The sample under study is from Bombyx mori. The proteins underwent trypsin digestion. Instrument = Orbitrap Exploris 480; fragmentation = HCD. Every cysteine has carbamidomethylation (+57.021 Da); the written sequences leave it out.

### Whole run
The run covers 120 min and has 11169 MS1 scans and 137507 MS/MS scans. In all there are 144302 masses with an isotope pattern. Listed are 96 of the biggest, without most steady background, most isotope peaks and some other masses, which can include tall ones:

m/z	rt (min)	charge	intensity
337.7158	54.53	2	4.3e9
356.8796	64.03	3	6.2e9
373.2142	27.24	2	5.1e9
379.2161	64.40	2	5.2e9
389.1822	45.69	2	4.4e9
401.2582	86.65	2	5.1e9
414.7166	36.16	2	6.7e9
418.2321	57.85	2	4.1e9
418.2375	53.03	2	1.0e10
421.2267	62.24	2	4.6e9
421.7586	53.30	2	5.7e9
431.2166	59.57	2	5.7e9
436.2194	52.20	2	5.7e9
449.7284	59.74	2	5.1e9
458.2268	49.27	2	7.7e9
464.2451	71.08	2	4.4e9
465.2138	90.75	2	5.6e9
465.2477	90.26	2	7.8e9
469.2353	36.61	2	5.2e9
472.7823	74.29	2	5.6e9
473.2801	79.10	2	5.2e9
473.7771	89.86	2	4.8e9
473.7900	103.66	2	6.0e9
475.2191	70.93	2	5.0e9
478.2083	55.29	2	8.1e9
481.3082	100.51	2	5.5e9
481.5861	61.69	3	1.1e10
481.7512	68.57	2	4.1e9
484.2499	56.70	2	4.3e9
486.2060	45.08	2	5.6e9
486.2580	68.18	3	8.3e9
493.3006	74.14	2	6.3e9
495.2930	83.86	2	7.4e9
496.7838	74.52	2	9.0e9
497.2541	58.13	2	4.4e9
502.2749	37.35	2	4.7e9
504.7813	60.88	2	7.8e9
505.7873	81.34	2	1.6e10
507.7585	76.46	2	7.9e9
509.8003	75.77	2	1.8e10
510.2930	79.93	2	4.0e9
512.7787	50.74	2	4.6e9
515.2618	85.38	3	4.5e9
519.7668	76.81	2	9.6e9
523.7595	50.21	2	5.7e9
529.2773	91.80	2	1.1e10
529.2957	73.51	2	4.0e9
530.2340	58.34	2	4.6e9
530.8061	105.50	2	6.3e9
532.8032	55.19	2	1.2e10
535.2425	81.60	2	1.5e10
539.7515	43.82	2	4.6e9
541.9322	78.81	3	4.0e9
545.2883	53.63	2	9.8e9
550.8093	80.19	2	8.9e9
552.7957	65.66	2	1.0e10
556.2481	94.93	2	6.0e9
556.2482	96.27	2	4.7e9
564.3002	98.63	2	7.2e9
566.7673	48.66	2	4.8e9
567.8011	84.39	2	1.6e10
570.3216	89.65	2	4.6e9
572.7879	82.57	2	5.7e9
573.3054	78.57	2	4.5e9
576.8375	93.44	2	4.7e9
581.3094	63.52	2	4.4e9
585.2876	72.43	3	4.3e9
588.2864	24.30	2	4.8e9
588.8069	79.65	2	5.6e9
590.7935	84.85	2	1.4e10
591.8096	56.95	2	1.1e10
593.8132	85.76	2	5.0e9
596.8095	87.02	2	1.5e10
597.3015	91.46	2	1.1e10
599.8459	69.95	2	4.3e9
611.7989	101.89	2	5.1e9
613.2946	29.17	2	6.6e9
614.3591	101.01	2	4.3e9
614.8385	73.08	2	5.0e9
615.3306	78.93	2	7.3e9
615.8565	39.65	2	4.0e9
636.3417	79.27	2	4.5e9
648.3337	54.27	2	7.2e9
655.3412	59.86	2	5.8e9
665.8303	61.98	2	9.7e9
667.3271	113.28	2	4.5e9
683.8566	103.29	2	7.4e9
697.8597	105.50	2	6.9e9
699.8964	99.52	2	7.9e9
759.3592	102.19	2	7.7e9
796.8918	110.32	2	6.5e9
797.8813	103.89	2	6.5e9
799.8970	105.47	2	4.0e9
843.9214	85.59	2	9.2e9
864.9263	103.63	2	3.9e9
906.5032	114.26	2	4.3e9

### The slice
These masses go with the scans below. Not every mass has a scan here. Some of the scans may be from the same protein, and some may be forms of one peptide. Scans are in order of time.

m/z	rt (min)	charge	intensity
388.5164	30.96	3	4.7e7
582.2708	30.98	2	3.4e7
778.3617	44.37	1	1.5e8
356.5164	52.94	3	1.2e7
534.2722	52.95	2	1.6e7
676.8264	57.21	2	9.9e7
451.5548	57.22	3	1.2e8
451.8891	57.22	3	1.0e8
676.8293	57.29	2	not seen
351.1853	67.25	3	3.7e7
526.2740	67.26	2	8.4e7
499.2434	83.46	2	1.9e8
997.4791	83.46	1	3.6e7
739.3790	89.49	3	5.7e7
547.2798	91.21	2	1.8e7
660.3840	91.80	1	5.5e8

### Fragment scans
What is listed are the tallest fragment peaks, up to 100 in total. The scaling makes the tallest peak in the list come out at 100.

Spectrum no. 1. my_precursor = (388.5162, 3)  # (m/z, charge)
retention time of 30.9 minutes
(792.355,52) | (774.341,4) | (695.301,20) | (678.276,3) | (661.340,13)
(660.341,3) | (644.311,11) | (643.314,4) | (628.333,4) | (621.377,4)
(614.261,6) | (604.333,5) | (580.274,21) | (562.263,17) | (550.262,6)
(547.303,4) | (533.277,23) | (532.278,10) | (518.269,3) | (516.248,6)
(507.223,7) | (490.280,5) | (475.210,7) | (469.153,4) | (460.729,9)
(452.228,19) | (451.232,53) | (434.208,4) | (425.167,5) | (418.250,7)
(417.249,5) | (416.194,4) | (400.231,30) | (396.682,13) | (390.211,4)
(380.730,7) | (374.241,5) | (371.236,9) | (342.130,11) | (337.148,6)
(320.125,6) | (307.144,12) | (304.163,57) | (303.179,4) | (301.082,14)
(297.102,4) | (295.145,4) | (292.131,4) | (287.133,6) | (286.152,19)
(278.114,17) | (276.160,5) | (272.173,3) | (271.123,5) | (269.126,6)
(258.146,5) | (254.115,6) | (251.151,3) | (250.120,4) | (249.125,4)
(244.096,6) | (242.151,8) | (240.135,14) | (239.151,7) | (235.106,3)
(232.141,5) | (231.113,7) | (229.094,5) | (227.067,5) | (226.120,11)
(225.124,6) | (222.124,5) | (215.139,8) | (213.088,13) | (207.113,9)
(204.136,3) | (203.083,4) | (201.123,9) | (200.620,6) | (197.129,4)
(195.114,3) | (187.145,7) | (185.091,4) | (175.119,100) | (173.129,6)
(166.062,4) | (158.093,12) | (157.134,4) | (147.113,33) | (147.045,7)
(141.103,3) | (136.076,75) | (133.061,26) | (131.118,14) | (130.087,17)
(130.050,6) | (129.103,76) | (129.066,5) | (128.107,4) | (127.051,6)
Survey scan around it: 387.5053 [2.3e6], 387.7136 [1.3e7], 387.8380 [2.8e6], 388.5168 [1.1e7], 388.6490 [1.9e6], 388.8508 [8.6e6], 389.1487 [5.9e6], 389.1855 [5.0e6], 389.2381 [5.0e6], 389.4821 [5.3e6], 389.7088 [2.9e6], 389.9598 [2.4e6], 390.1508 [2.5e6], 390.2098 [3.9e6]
Peak assignments:
158.093: y1-17
175.119: y1
226.120: y3^2
227.067: b2-17
244.096: b2
286.152: y2-18
287.133: y2-17
304.163: y2
342.130: int. PDE
396.682: y6^2
434.208: y3-17
451.232: y3
460.729: y7^2
516.248: y8-17^2
562.263: y4-18
580.274: y4
678.276: y5-17
695.301: y5
774.341: y6-18
792.355: y6
Peptide: DQKPDEFER (confidence 99%)
Protein: CHK kinase-like domain-containing protein (101744771, A0A8R2DNN7)

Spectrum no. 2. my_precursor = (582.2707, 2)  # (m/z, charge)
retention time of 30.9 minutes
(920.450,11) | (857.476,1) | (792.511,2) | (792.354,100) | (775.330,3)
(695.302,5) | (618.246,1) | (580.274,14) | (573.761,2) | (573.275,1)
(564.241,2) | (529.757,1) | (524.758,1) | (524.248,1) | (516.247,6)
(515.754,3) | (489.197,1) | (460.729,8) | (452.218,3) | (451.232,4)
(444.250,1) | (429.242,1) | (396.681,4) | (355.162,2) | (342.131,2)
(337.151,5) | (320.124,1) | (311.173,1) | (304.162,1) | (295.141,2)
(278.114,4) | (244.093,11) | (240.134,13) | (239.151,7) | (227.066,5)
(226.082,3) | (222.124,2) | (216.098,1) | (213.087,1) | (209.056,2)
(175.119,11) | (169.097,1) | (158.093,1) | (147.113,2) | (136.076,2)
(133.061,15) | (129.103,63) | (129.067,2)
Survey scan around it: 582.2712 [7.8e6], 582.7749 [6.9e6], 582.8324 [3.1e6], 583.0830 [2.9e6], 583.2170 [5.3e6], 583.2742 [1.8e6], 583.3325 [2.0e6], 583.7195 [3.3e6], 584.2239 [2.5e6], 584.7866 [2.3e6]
Same neutral mass as scan 1, in a different charge state and at about the same time. Shared peaks include scan 1's y1, y2, y3, y4, y5, y6, y6^2 and y7^2.
Peak assignments:
158.093: y1-17
175.119: y1
213.087: int. PD
216.098: a2
226.082: b2-18
227.066: b2-17
244.093: b2
304.162: y2
342.131: int. PDE
355.162: b3-17
396.681: y6^2
451.232: y3
452.218: b4-17
460.729: y7^2
489.197: int. PDEF
515.754: y8-18^2
516.247: y8-17^2
524.758: y8^2
573.761: parent-17^2
580.274: y4
618.246: int. PDEFE
695.302: y5
775.330: y6-17
792.354: y6
920.450: y7
Peptide: DQKPDEFER (confidence 99%)
Protein: CHK kinase-like domain-containing protein (101744771, A0A8R2DNN7)

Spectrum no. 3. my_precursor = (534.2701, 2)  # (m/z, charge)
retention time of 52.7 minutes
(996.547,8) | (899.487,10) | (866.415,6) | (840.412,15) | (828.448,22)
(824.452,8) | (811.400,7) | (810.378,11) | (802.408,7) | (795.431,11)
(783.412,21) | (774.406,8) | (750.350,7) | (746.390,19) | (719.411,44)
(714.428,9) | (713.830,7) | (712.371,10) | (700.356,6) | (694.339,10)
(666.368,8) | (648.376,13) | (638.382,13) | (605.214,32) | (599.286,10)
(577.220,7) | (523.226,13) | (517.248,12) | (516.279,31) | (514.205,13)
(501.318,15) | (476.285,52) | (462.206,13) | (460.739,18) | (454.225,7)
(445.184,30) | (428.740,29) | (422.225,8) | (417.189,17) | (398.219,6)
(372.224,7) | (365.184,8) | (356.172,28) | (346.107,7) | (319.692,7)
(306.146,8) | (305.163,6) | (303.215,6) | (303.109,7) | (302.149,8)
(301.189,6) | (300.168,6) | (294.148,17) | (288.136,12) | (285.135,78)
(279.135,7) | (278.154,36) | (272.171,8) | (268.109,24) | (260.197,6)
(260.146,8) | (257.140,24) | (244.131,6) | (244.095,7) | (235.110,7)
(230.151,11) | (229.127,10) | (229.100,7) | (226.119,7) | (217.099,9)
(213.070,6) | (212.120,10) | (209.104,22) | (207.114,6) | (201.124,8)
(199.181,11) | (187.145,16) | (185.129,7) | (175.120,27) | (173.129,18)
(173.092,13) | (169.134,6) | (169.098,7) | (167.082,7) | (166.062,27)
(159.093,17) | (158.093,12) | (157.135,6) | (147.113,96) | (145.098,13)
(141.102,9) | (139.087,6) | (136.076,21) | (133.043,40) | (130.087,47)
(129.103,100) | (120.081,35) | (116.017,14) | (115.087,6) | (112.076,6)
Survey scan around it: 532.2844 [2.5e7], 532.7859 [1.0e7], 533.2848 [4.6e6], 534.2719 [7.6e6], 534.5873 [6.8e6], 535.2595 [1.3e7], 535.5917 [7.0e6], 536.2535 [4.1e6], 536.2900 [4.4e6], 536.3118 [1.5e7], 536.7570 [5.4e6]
Peak assignments:
120.081: imm F
129.103: y1-18
130.087: y1-17
147.113: y1
230.151: y2-64
257.140: a2
285.135: b2
288.136: int. SFA-18
294.148: y2
301.189: y3-64
306.146: int. SFA
356.172: b3
365.184: y3
428.740: y8-64^2
460.739: y8^2
599.286: y5
648.376: y6-64
712.371: y6
719.411: y7-64
783.412: y7
Peptide: FHAISFAM[+15.9949]K (confidence 99%)
Protein: CHK kinase-like domain-containing protein (101744771, A0A8R2DNN7)

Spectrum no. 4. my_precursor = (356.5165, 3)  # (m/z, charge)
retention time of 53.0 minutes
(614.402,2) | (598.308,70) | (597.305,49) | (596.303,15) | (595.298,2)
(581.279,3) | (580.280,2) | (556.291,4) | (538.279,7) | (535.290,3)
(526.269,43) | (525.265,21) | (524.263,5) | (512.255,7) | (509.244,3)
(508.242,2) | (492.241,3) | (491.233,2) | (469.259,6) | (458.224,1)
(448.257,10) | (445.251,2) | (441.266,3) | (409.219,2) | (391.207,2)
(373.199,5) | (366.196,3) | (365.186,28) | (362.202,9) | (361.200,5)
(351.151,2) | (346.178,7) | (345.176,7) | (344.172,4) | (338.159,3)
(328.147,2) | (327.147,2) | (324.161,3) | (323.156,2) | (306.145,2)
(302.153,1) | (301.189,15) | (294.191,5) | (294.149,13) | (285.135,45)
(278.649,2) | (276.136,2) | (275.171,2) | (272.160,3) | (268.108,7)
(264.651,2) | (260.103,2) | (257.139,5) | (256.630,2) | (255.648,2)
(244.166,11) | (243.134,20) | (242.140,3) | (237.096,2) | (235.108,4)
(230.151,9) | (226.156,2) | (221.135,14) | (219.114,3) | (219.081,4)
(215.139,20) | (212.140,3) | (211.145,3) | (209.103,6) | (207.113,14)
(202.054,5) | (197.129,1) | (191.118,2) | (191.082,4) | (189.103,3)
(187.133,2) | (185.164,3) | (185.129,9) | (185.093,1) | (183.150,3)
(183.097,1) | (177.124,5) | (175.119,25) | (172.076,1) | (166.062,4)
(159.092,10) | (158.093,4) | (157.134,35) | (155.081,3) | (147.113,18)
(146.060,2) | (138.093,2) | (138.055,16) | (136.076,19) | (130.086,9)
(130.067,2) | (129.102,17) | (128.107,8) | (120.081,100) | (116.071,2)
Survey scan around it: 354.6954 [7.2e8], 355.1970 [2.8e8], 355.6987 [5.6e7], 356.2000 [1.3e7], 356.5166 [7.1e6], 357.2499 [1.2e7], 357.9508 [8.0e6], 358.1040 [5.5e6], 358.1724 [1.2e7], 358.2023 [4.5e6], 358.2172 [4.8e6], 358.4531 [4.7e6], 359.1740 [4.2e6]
Same neutral mass as scan 3, at another charge and at about the same time. The peaks in common include scan 3's b2, y1, y2 and y3.
Peak assignments:
120.081: imm F
129.102: y1-18
130.086: y1-17
147.113: y1
183.097: y3^2
230.151: y2-64
256.630: y4^2
257.139: a2
272.160: int. AIS
276.136: y2-18
278.649: b5^2
285.135: b2
294.149: y2
301.189: y3-64
306.145: int. SFA
338.159: b3-18
365.186: y3
409.219: int. HAIS
448.257: y4-64
469.259: b4
512.255: y4
535.290: y5-64
538.279: b5-18
556.291: b5
581.279: y5-18
Peptide: FHAISFAM[+15.9949]K (confidence 99%)
Protein: CHK kinase-like domain-containing protein (101744771, A0A8R2DNN7)

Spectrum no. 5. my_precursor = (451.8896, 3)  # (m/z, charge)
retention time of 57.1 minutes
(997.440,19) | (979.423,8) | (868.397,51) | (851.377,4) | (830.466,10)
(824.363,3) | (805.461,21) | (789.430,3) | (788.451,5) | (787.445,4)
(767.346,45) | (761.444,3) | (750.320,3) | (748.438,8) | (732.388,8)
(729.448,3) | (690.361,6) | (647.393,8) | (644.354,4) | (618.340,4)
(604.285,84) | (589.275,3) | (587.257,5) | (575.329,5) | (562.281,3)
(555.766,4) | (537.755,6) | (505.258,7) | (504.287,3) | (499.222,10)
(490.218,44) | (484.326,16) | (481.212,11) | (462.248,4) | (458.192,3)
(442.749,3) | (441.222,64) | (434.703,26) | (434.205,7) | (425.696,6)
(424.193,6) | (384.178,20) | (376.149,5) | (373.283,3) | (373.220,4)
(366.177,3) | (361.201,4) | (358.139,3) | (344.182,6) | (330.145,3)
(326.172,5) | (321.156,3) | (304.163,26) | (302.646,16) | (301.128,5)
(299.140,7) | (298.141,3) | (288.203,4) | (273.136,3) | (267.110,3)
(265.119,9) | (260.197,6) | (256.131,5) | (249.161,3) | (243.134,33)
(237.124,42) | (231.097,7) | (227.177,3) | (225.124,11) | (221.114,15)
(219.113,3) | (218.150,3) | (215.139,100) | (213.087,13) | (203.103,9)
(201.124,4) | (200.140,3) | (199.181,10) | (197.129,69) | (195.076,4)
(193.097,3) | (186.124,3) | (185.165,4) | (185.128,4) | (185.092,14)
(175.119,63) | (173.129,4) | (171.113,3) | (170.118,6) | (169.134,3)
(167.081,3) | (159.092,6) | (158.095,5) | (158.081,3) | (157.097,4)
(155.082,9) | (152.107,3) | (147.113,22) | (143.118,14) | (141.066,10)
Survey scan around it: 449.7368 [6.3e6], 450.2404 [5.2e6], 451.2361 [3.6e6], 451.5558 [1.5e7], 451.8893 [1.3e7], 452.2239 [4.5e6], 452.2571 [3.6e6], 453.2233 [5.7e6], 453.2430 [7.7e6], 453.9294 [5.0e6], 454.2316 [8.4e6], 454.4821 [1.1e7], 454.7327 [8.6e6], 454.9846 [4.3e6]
Peak assignments:
158.095: y1-17
175.119: y1
199.181: int. LL-28
203.103: int. ET-28
213.087: int. ET-18
215.139: a2
221.114: y3^2
225.124: b2-18
227.177: int. LL
231.097: int. ET
237.124: int. TY-28
243.134: b2
265.119: int. TY
267.110: int. HE
273.136: int. YH-28
301.128: int. YH
302.646: y4^2
304.163: y2
326.172: int. LET-18
344.182: int. LET
384.178: y5^2
424.193: y3-17
425.696: y6-18^2
434.703: y6^2
441.222: y3
490.218: y7-18^2
499.222: y7^2
555.766: y8^2
587.257: y4-17
604.285: y4
750.320: y5-17
767.346: y5
851.377: y6-17
868.397: y6
979.423: y7-18
997.440: y7
Peptide: ELLETYYHER selected as M+1 (confidence 99%)
Protein: CHK kinase-like domain-containing protein (101744771, A0A8R2DNN7)

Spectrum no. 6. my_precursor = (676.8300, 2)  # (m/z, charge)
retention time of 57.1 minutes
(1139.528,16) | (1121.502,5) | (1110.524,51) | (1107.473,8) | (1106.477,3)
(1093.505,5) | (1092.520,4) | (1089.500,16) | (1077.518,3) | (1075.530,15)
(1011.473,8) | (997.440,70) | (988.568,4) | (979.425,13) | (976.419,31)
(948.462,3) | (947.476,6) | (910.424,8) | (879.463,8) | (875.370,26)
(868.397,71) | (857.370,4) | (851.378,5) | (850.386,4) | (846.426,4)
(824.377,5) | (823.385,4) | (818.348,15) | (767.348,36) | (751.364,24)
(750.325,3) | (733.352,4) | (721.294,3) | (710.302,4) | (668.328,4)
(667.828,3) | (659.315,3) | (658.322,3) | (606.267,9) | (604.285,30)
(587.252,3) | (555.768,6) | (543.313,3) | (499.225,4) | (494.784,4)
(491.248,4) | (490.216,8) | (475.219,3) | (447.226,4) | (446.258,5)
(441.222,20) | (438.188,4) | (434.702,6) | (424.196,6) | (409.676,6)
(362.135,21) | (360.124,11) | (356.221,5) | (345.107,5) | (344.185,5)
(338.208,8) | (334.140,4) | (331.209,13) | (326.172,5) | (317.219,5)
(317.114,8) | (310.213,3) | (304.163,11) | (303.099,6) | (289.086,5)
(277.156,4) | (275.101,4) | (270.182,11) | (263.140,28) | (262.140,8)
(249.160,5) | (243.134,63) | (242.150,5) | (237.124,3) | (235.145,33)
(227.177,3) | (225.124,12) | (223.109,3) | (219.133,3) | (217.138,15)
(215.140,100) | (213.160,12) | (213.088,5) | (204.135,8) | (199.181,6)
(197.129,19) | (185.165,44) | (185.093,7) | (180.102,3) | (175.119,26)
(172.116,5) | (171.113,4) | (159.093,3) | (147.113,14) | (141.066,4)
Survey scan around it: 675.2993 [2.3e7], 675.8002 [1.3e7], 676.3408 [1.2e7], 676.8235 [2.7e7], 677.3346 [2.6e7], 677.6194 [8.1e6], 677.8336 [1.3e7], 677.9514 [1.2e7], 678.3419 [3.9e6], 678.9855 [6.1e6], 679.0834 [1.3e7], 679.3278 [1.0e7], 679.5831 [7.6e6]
Peak assignments:
175.119: y1
199.181: int. LL-28
215.140: a2
225.124: b2-18
227.177: int. LL
243.134: b2
304.163: y2
326.172: int. LET-18
338.208: b3-18
344.185: int. LET
356.221: b3
424.196: y3-17
434.702: y6^2
441.222: y3
490.216: y7-18^2
499.225: y7^2
555.768: y8^2
604.285: y4
667.828: parent-18^2
668.328: parent-18^2 iso1
750.325: y5-17
767.348: y5
850.386: y6-18
851.378: y6-17
868.397: y6
979.425: y7-18
997.440: y7
1092.520: y8-18
1093.505: y8-17
1110.524: y8
Peptide: ELLETYYHER (confidence 99%)
Protein: CHK kinase-like domain-containing protein (101744771, A0A8R2DNN7)

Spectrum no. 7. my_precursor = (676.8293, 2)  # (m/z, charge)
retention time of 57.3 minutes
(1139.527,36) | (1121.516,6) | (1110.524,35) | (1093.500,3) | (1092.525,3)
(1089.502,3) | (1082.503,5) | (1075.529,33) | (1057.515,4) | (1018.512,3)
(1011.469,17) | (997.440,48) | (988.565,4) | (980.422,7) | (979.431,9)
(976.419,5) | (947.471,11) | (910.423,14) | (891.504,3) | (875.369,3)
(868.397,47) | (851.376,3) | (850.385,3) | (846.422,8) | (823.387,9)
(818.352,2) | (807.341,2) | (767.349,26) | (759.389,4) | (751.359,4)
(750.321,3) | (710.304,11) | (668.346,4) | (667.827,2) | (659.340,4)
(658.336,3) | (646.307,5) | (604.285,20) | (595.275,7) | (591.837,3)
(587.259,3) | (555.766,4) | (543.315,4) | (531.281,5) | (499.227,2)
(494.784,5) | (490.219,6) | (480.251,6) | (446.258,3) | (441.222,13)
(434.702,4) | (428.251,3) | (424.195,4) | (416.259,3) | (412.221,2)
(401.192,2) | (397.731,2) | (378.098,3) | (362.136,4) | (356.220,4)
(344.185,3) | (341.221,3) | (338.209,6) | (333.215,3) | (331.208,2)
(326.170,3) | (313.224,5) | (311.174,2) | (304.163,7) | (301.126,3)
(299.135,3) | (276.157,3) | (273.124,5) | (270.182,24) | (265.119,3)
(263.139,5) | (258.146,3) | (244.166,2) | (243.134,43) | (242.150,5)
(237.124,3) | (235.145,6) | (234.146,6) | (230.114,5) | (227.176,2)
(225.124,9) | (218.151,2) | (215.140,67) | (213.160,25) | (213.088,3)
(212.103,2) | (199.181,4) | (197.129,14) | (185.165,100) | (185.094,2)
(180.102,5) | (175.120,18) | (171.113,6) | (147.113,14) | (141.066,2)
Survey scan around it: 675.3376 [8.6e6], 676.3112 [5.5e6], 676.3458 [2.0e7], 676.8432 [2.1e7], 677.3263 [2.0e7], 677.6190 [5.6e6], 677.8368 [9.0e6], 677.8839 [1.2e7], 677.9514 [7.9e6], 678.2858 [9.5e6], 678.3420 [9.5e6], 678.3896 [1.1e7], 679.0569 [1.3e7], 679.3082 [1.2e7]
The same precursor as scan 6 and at about the same time. Recurring here: scan 6's y4, y5, y6, y6^2, y7, y7^2, y8 and y8^2.
Peak assignments:
175.120: y1
199.181: int. LL-28
215.140: a2
225.124: b2-18
227.176: int. LL
237.124: int. TY-28
243.134: b2
265.119: int. TY
304.163: y2
326.170: int. LET-18
338.209: b3-18
344.185: int. LET
356.220: b3
424.195: y3-17
434.702: y6^2
441.222: y3
490.219: y7-18^2
499.227: y7^2
555.766: y8^2
587.259: y4-17
604.285: y4
667.827: parent-18^2
750.321: y5-17
767.349: y5
850.385: y6-18
851.376: y6-17
868.397: y6
979.431: y7-18
980.422: y7-17
997.440: y7
1093.500: y8-17
1110.524: y8
Peptide: ELLETYYHER (confidence 99%)
Protein: CHK kinase-like domain-containing protein (101744771, A0A8R2DNN7)

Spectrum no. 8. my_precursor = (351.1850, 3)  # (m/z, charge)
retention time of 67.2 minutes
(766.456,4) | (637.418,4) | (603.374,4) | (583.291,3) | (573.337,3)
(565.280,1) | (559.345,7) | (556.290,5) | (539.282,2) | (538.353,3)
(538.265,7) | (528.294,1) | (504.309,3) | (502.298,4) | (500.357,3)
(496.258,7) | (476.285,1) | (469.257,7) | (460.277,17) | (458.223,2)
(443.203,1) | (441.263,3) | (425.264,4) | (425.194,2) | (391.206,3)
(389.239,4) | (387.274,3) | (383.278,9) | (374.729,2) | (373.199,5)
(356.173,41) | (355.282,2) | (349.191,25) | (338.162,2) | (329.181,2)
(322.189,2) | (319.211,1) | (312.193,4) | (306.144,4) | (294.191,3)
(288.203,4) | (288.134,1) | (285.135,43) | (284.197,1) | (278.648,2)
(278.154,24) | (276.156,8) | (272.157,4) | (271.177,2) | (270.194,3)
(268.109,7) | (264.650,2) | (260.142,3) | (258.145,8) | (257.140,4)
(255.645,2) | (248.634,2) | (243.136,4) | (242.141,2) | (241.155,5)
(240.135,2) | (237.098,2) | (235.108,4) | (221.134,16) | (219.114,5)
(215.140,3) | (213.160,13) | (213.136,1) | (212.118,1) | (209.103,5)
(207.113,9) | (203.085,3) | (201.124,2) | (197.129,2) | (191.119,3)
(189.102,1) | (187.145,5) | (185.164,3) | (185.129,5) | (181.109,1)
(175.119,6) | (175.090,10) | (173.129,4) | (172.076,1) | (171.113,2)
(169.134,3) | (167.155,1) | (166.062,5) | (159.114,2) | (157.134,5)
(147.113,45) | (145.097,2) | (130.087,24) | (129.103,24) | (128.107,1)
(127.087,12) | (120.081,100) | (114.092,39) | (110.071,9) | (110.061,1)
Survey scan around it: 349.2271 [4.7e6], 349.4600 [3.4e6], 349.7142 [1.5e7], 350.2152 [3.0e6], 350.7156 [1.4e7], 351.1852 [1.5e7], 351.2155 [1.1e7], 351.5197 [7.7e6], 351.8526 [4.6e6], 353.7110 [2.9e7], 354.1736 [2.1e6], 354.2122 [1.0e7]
Against scan 3, this peptide measures about 15.99 Da lighter. Recurring here: that scan's b2, b3 and y1. Moved by the same mass: scan 3's y2 to 278.154, y3 to 349.191, y5 to 583.291.
Peak assignments:
110.071: imm H
120.081: imm F
129.103: y1-18
130.087: y1-17
147.113: y1
157.134: int. AI-28
173.129: int. IS-28
175.090: int. AM-28
181.109: int. HA-28
185.129: int. AI
191.119: int. FA-28
201.124: int. IS
203.085: int. AM
207.113: int. SF-28
209.103: int. HA
219.114: int. FA
235.108: int. SF
248.634: y4^2
257.140: a2
260.142: y2-18
278.154: y2
278.648: b5^2
285.135: b2
288.134: int. SFA-18
306.144: int. SFA
322.189: int. HAI
338.162: b3-18
349.191: y3
356.173: b3
441.263: a4
469.257: b4
496.258: y4
528.294: a5
556.290: b5
565.280: y5-18
583.291: y5
Peptide: FHAISFAMK (confidence 99%)
Protein: CHK kinase-like domain-containing protein (101744771, A0A8R2DNN7)

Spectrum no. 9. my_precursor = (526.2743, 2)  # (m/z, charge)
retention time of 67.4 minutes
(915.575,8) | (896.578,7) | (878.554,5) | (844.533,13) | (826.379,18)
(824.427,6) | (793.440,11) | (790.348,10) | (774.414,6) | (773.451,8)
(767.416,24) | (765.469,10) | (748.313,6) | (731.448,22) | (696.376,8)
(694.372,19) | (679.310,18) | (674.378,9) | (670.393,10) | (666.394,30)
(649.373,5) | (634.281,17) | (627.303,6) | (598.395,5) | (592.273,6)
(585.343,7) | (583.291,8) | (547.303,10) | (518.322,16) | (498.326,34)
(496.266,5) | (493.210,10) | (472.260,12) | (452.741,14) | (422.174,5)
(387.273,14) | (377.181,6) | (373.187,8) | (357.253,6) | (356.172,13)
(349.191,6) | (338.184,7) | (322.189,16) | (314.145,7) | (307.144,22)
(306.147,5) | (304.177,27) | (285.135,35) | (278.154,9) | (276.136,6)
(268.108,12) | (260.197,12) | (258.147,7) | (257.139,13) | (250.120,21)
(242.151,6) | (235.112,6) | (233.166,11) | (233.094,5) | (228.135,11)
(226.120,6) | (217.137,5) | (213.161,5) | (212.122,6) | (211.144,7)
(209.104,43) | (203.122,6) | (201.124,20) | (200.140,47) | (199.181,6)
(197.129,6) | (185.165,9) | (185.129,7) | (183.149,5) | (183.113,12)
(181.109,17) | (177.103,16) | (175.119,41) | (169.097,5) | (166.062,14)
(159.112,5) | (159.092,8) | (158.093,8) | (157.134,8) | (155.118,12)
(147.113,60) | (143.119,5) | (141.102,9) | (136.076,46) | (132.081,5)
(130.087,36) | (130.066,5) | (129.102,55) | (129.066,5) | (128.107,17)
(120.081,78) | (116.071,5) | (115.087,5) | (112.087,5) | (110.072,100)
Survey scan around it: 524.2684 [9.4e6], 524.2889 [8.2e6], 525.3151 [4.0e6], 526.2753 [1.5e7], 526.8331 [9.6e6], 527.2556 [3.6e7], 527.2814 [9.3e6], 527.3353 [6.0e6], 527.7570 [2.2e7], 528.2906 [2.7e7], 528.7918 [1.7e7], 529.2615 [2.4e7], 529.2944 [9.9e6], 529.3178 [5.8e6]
The same neutral mass as scan 8, at another charge and at about the same time. Shared peaks include scan 8's b2, b3, y1, y2, y3, y4 and y5.
Peak assignments:
110.072: imm H
120.081: imm F
129.102: y1-18
130.087: y1-17
147.113: y1
257.139: a2
278.154: y2
285.135: b2
306.147: int. SFA
322.189: int. HAI
349.191: y3
356.172: b3
452.741: y8^2
496.266: y4
583.291: y5
696.376: y6
767.416: y7
Peptide: FHAISFAMK (confidence 99%)
Protein: CHK kinase-like domain-containing protein (101744771, A0A8R2DNN7)
Apparently also in the isolation window: NLFSVADCK, 2+, precursor 527.26. Ions: b2 228.135, y2 307.144, y3 422.174, y4 493.210, y5 592.273, y6 679.310, y7 826.379

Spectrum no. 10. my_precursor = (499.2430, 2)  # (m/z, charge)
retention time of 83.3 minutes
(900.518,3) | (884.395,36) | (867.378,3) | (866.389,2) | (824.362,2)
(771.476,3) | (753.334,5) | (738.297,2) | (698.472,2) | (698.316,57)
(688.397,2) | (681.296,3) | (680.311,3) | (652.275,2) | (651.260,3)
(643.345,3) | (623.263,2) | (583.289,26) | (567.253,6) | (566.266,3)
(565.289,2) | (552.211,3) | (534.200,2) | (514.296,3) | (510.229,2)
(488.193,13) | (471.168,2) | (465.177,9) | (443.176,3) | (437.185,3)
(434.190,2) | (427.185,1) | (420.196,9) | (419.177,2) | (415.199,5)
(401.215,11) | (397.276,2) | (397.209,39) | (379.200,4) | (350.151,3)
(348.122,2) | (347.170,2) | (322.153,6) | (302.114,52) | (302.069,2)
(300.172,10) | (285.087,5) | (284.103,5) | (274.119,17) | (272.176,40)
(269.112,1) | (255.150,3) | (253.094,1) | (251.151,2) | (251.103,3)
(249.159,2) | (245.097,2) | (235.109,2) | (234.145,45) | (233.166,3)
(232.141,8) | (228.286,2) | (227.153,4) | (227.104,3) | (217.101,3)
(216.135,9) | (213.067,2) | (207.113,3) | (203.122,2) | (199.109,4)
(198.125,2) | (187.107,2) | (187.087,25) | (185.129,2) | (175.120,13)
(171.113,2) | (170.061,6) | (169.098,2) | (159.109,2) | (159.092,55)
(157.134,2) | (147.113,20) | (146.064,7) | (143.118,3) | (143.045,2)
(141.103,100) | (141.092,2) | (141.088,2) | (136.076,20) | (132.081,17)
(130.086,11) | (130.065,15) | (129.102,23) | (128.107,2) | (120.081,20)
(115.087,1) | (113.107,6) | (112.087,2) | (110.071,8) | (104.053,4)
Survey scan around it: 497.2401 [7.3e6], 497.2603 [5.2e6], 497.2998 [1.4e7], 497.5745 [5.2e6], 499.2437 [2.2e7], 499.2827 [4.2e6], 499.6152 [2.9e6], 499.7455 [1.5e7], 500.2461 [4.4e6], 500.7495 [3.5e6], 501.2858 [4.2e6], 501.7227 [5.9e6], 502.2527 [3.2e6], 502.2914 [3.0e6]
Peak assignments:
129.102: y1-18
130.086: y1-17
136.076: imm Y
147.113: y1
159.092: imm W
216.135: y2-18
234.145: y2
251.103: int. YS
272.176: a2
274.119: int. WD-28
300.172: b2
302.114: int. WD
322.153: int. WY-28
350.151: int. WY
379.200: y3-18
397.209: y3
415.199: b3
434.190: y6-17^2
437.185: int. WYS
465.177: int. DWY
488.193: int. WDW
552.211: int. DWYS
566.266: y4-17
583.289: y4
651.260: int. WDWY
680.311: y5-18
681.296: y5-17
698.316: y5
866.389: y6-18
884.395: y6
Peptide: LWDWYSK (confidence 99%)
Protein: CHK kinase-like domain-containing protein (101744771, A0A8R2DNN7)

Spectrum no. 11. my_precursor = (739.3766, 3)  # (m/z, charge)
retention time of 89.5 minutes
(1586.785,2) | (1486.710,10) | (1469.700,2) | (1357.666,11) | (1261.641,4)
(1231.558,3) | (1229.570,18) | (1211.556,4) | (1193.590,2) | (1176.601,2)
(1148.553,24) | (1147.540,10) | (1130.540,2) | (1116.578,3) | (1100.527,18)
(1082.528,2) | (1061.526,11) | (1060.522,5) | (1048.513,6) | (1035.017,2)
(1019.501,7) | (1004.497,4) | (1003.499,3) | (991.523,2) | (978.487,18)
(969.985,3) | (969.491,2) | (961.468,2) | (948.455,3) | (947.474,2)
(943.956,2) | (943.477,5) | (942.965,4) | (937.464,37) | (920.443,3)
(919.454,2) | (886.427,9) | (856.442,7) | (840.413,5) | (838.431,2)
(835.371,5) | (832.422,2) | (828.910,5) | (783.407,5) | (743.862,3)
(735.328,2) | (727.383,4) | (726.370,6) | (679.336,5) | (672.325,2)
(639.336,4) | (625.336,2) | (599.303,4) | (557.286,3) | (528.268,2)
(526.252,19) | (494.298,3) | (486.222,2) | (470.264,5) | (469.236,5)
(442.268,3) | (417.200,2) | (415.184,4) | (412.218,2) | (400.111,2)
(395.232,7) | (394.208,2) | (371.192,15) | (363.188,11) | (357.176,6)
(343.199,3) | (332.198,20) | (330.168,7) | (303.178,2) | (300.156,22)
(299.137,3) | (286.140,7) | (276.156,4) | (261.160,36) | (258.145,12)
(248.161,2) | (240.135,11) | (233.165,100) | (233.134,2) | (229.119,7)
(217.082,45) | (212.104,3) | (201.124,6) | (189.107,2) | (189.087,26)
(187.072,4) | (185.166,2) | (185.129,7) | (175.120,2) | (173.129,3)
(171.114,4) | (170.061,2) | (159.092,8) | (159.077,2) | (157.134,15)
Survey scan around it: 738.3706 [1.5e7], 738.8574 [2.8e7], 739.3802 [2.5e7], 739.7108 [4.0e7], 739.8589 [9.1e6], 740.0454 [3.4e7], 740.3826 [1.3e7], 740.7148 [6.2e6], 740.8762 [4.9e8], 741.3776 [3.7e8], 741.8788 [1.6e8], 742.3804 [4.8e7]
Peak assignments:
157.134: int. IA-28
159.077: int. DA-28
171.114: int. AV
173.129: int. SI-28
185.129: int. IA
187.072: int. DA
189.087: int. SE-28
201.124: int. SI
212.104: int. PN
217.082: int. SE
229.119: int. ID
233.165: a2
258.145: y2-18
261.160: b2
276.156: y2
286.140: int. DAV
299.137: int. PNS
300.156: int. AID
332.198: b3
363.188: y3
371.192: int. AIDA
412.218: int. PNSI
415.184: int. DAVE
469.236: y8^2
526.252: y4
639.336: y5
679.336: y11^2
726.370: y6
743.862: y12^2
828.910: y14^2
840.413: y7
886.427: y15^2
919.454: y8-18
920.443: y8-17
937.464: y8
942.965: y16^2
978.487: y17^2
1082.528: y9-18
1100.527: y9
1211.556: y10-18
1229.570: y10
1261.641: b11-18
1357.666: y11
1486.710: y12
Peptide: FIAIDAVEKEYPNSIYSEK (confidence 99%)
Protein: CHK kinase-like domain-containing protein (101744771, A0A8R2DNN7)

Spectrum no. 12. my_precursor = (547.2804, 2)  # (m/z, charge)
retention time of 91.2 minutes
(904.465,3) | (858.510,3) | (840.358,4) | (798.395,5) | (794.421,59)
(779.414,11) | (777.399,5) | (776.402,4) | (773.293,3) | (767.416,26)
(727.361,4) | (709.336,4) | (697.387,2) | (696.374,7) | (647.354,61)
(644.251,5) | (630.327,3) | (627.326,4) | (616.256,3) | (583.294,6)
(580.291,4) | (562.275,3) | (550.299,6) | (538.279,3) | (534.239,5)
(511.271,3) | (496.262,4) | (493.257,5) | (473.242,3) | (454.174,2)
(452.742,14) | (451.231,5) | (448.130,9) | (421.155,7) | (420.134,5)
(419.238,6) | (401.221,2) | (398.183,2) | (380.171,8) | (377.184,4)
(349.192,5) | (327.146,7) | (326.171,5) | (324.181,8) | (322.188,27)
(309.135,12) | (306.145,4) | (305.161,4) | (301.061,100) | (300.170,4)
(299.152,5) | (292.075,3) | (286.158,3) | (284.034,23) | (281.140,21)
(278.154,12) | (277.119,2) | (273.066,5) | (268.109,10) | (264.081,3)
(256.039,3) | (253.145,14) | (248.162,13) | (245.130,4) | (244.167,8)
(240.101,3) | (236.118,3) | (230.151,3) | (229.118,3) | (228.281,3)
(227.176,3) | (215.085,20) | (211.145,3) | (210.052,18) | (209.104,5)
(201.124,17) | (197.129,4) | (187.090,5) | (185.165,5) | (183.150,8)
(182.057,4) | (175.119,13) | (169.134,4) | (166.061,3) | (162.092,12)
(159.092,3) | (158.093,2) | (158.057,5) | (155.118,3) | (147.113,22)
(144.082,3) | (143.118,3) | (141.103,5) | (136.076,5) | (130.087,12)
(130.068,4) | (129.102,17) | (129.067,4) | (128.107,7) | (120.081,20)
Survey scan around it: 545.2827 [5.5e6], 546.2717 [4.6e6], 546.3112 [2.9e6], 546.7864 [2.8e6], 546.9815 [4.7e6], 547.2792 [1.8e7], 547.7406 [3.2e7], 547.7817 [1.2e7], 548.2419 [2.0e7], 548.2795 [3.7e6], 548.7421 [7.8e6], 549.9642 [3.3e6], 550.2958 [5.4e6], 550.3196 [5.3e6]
Relative to scan 9, this peptide measures about 42.01 Da heavier. Recurring here: scan 9's y1, y2, y3, y4, y5, y6, y7 and y8^2. Moved by the same mass: that scan's b2 to 327.146, b3 to 398.183.
Peak assignments:
120.081: imm F
129.102: y1-18
130.087: y1-17
147.113: y1
162.092: a1
278.154: y2
299.152: a2
306.145: int. SFA
309.135: b2-18
322.188: int. HAI
327.146: b2
349.192: y3
380.171: b3-18
398.183: b3
452.742: y8^2
493.257: b4-18
496.262: y4
511.271: b4
538.279: parent-18^2
580.291: b5-18
583.294: y5
696.374: y6
727.361: b6-18
767.416: y7
798.395: b7-18
904.465: y8
Peptide: [+42.0106]-FHAISFAMK (confidence 90%)
Protein: CHK kinase-like domain-containing protein (101744771, A0A8R2DNN7)

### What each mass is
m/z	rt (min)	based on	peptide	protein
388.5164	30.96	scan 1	DQKPDEFER	CHK kinase-like domain-containing protein (A0A8R2DNN7)
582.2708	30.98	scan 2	DQKPDEFER	CHK kinase-like domain-containing protein (A0A8R2DNN7)
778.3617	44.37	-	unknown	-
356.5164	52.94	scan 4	FHAISFAM[+15.9949]K	CHK kinase-like domain-containing protein (A0A8R2DNN7)
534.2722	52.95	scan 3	FHAISFAM[+15.9949]K	CHK kinase-like domain-containing protein (A0A8R2DNN7)
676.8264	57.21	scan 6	ELLETYYHER	CHK kinase-like domain-containing protein (A0A8R2DNN7)
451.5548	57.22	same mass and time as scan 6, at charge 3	ELLETYYHER	CHK kinase-like domain-containing protein (A0A8R2DNN7)
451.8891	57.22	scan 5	ELLETYYHER selected as M+1	CHK kinase-like domain-containing protein (A0A8R2DNN7)
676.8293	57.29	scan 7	ELLETYYHER	CHK kinase-like domain-containing protein (A0A8R2DNN7)
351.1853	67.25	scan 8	FHAISFAMK	CHK kinase-like domain-containing protein (A0A8R2DNN7)
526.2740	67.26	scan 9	FHAISFAMK	CHK kinase-like domain-containing protein (A0A8R2DNN7)
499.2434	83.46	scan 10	LWDWYSK	CHK kinase-like domain-containing protein (A0A8R2DNN7)
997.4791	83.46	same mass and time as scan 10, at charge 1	LWDWYSK	CHK kinase-like domain-containing protein (A0A8R2DNN7)
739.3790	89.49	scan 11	FIAIDAVEKEYPNSIYSEK	CHK kinase-like domain-containing protein (A0A8R2DNN7)
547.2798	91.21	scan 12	[+42.0106]-FHAISFAMK	CHK kinase-like domain-containing protein (A0A8R2DNN7)
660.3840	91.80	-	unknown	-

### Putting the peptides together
- Scans 1, 2, 3, 4, 5, 6, 7, 8, 9, 10, 11 and 12: 5 peptides of CHK kinase-like domain-containing protein (101744771, A0A8R2DNN7). These scans cover residues 181-198, 202-218 and 225-243 of its 429 residues.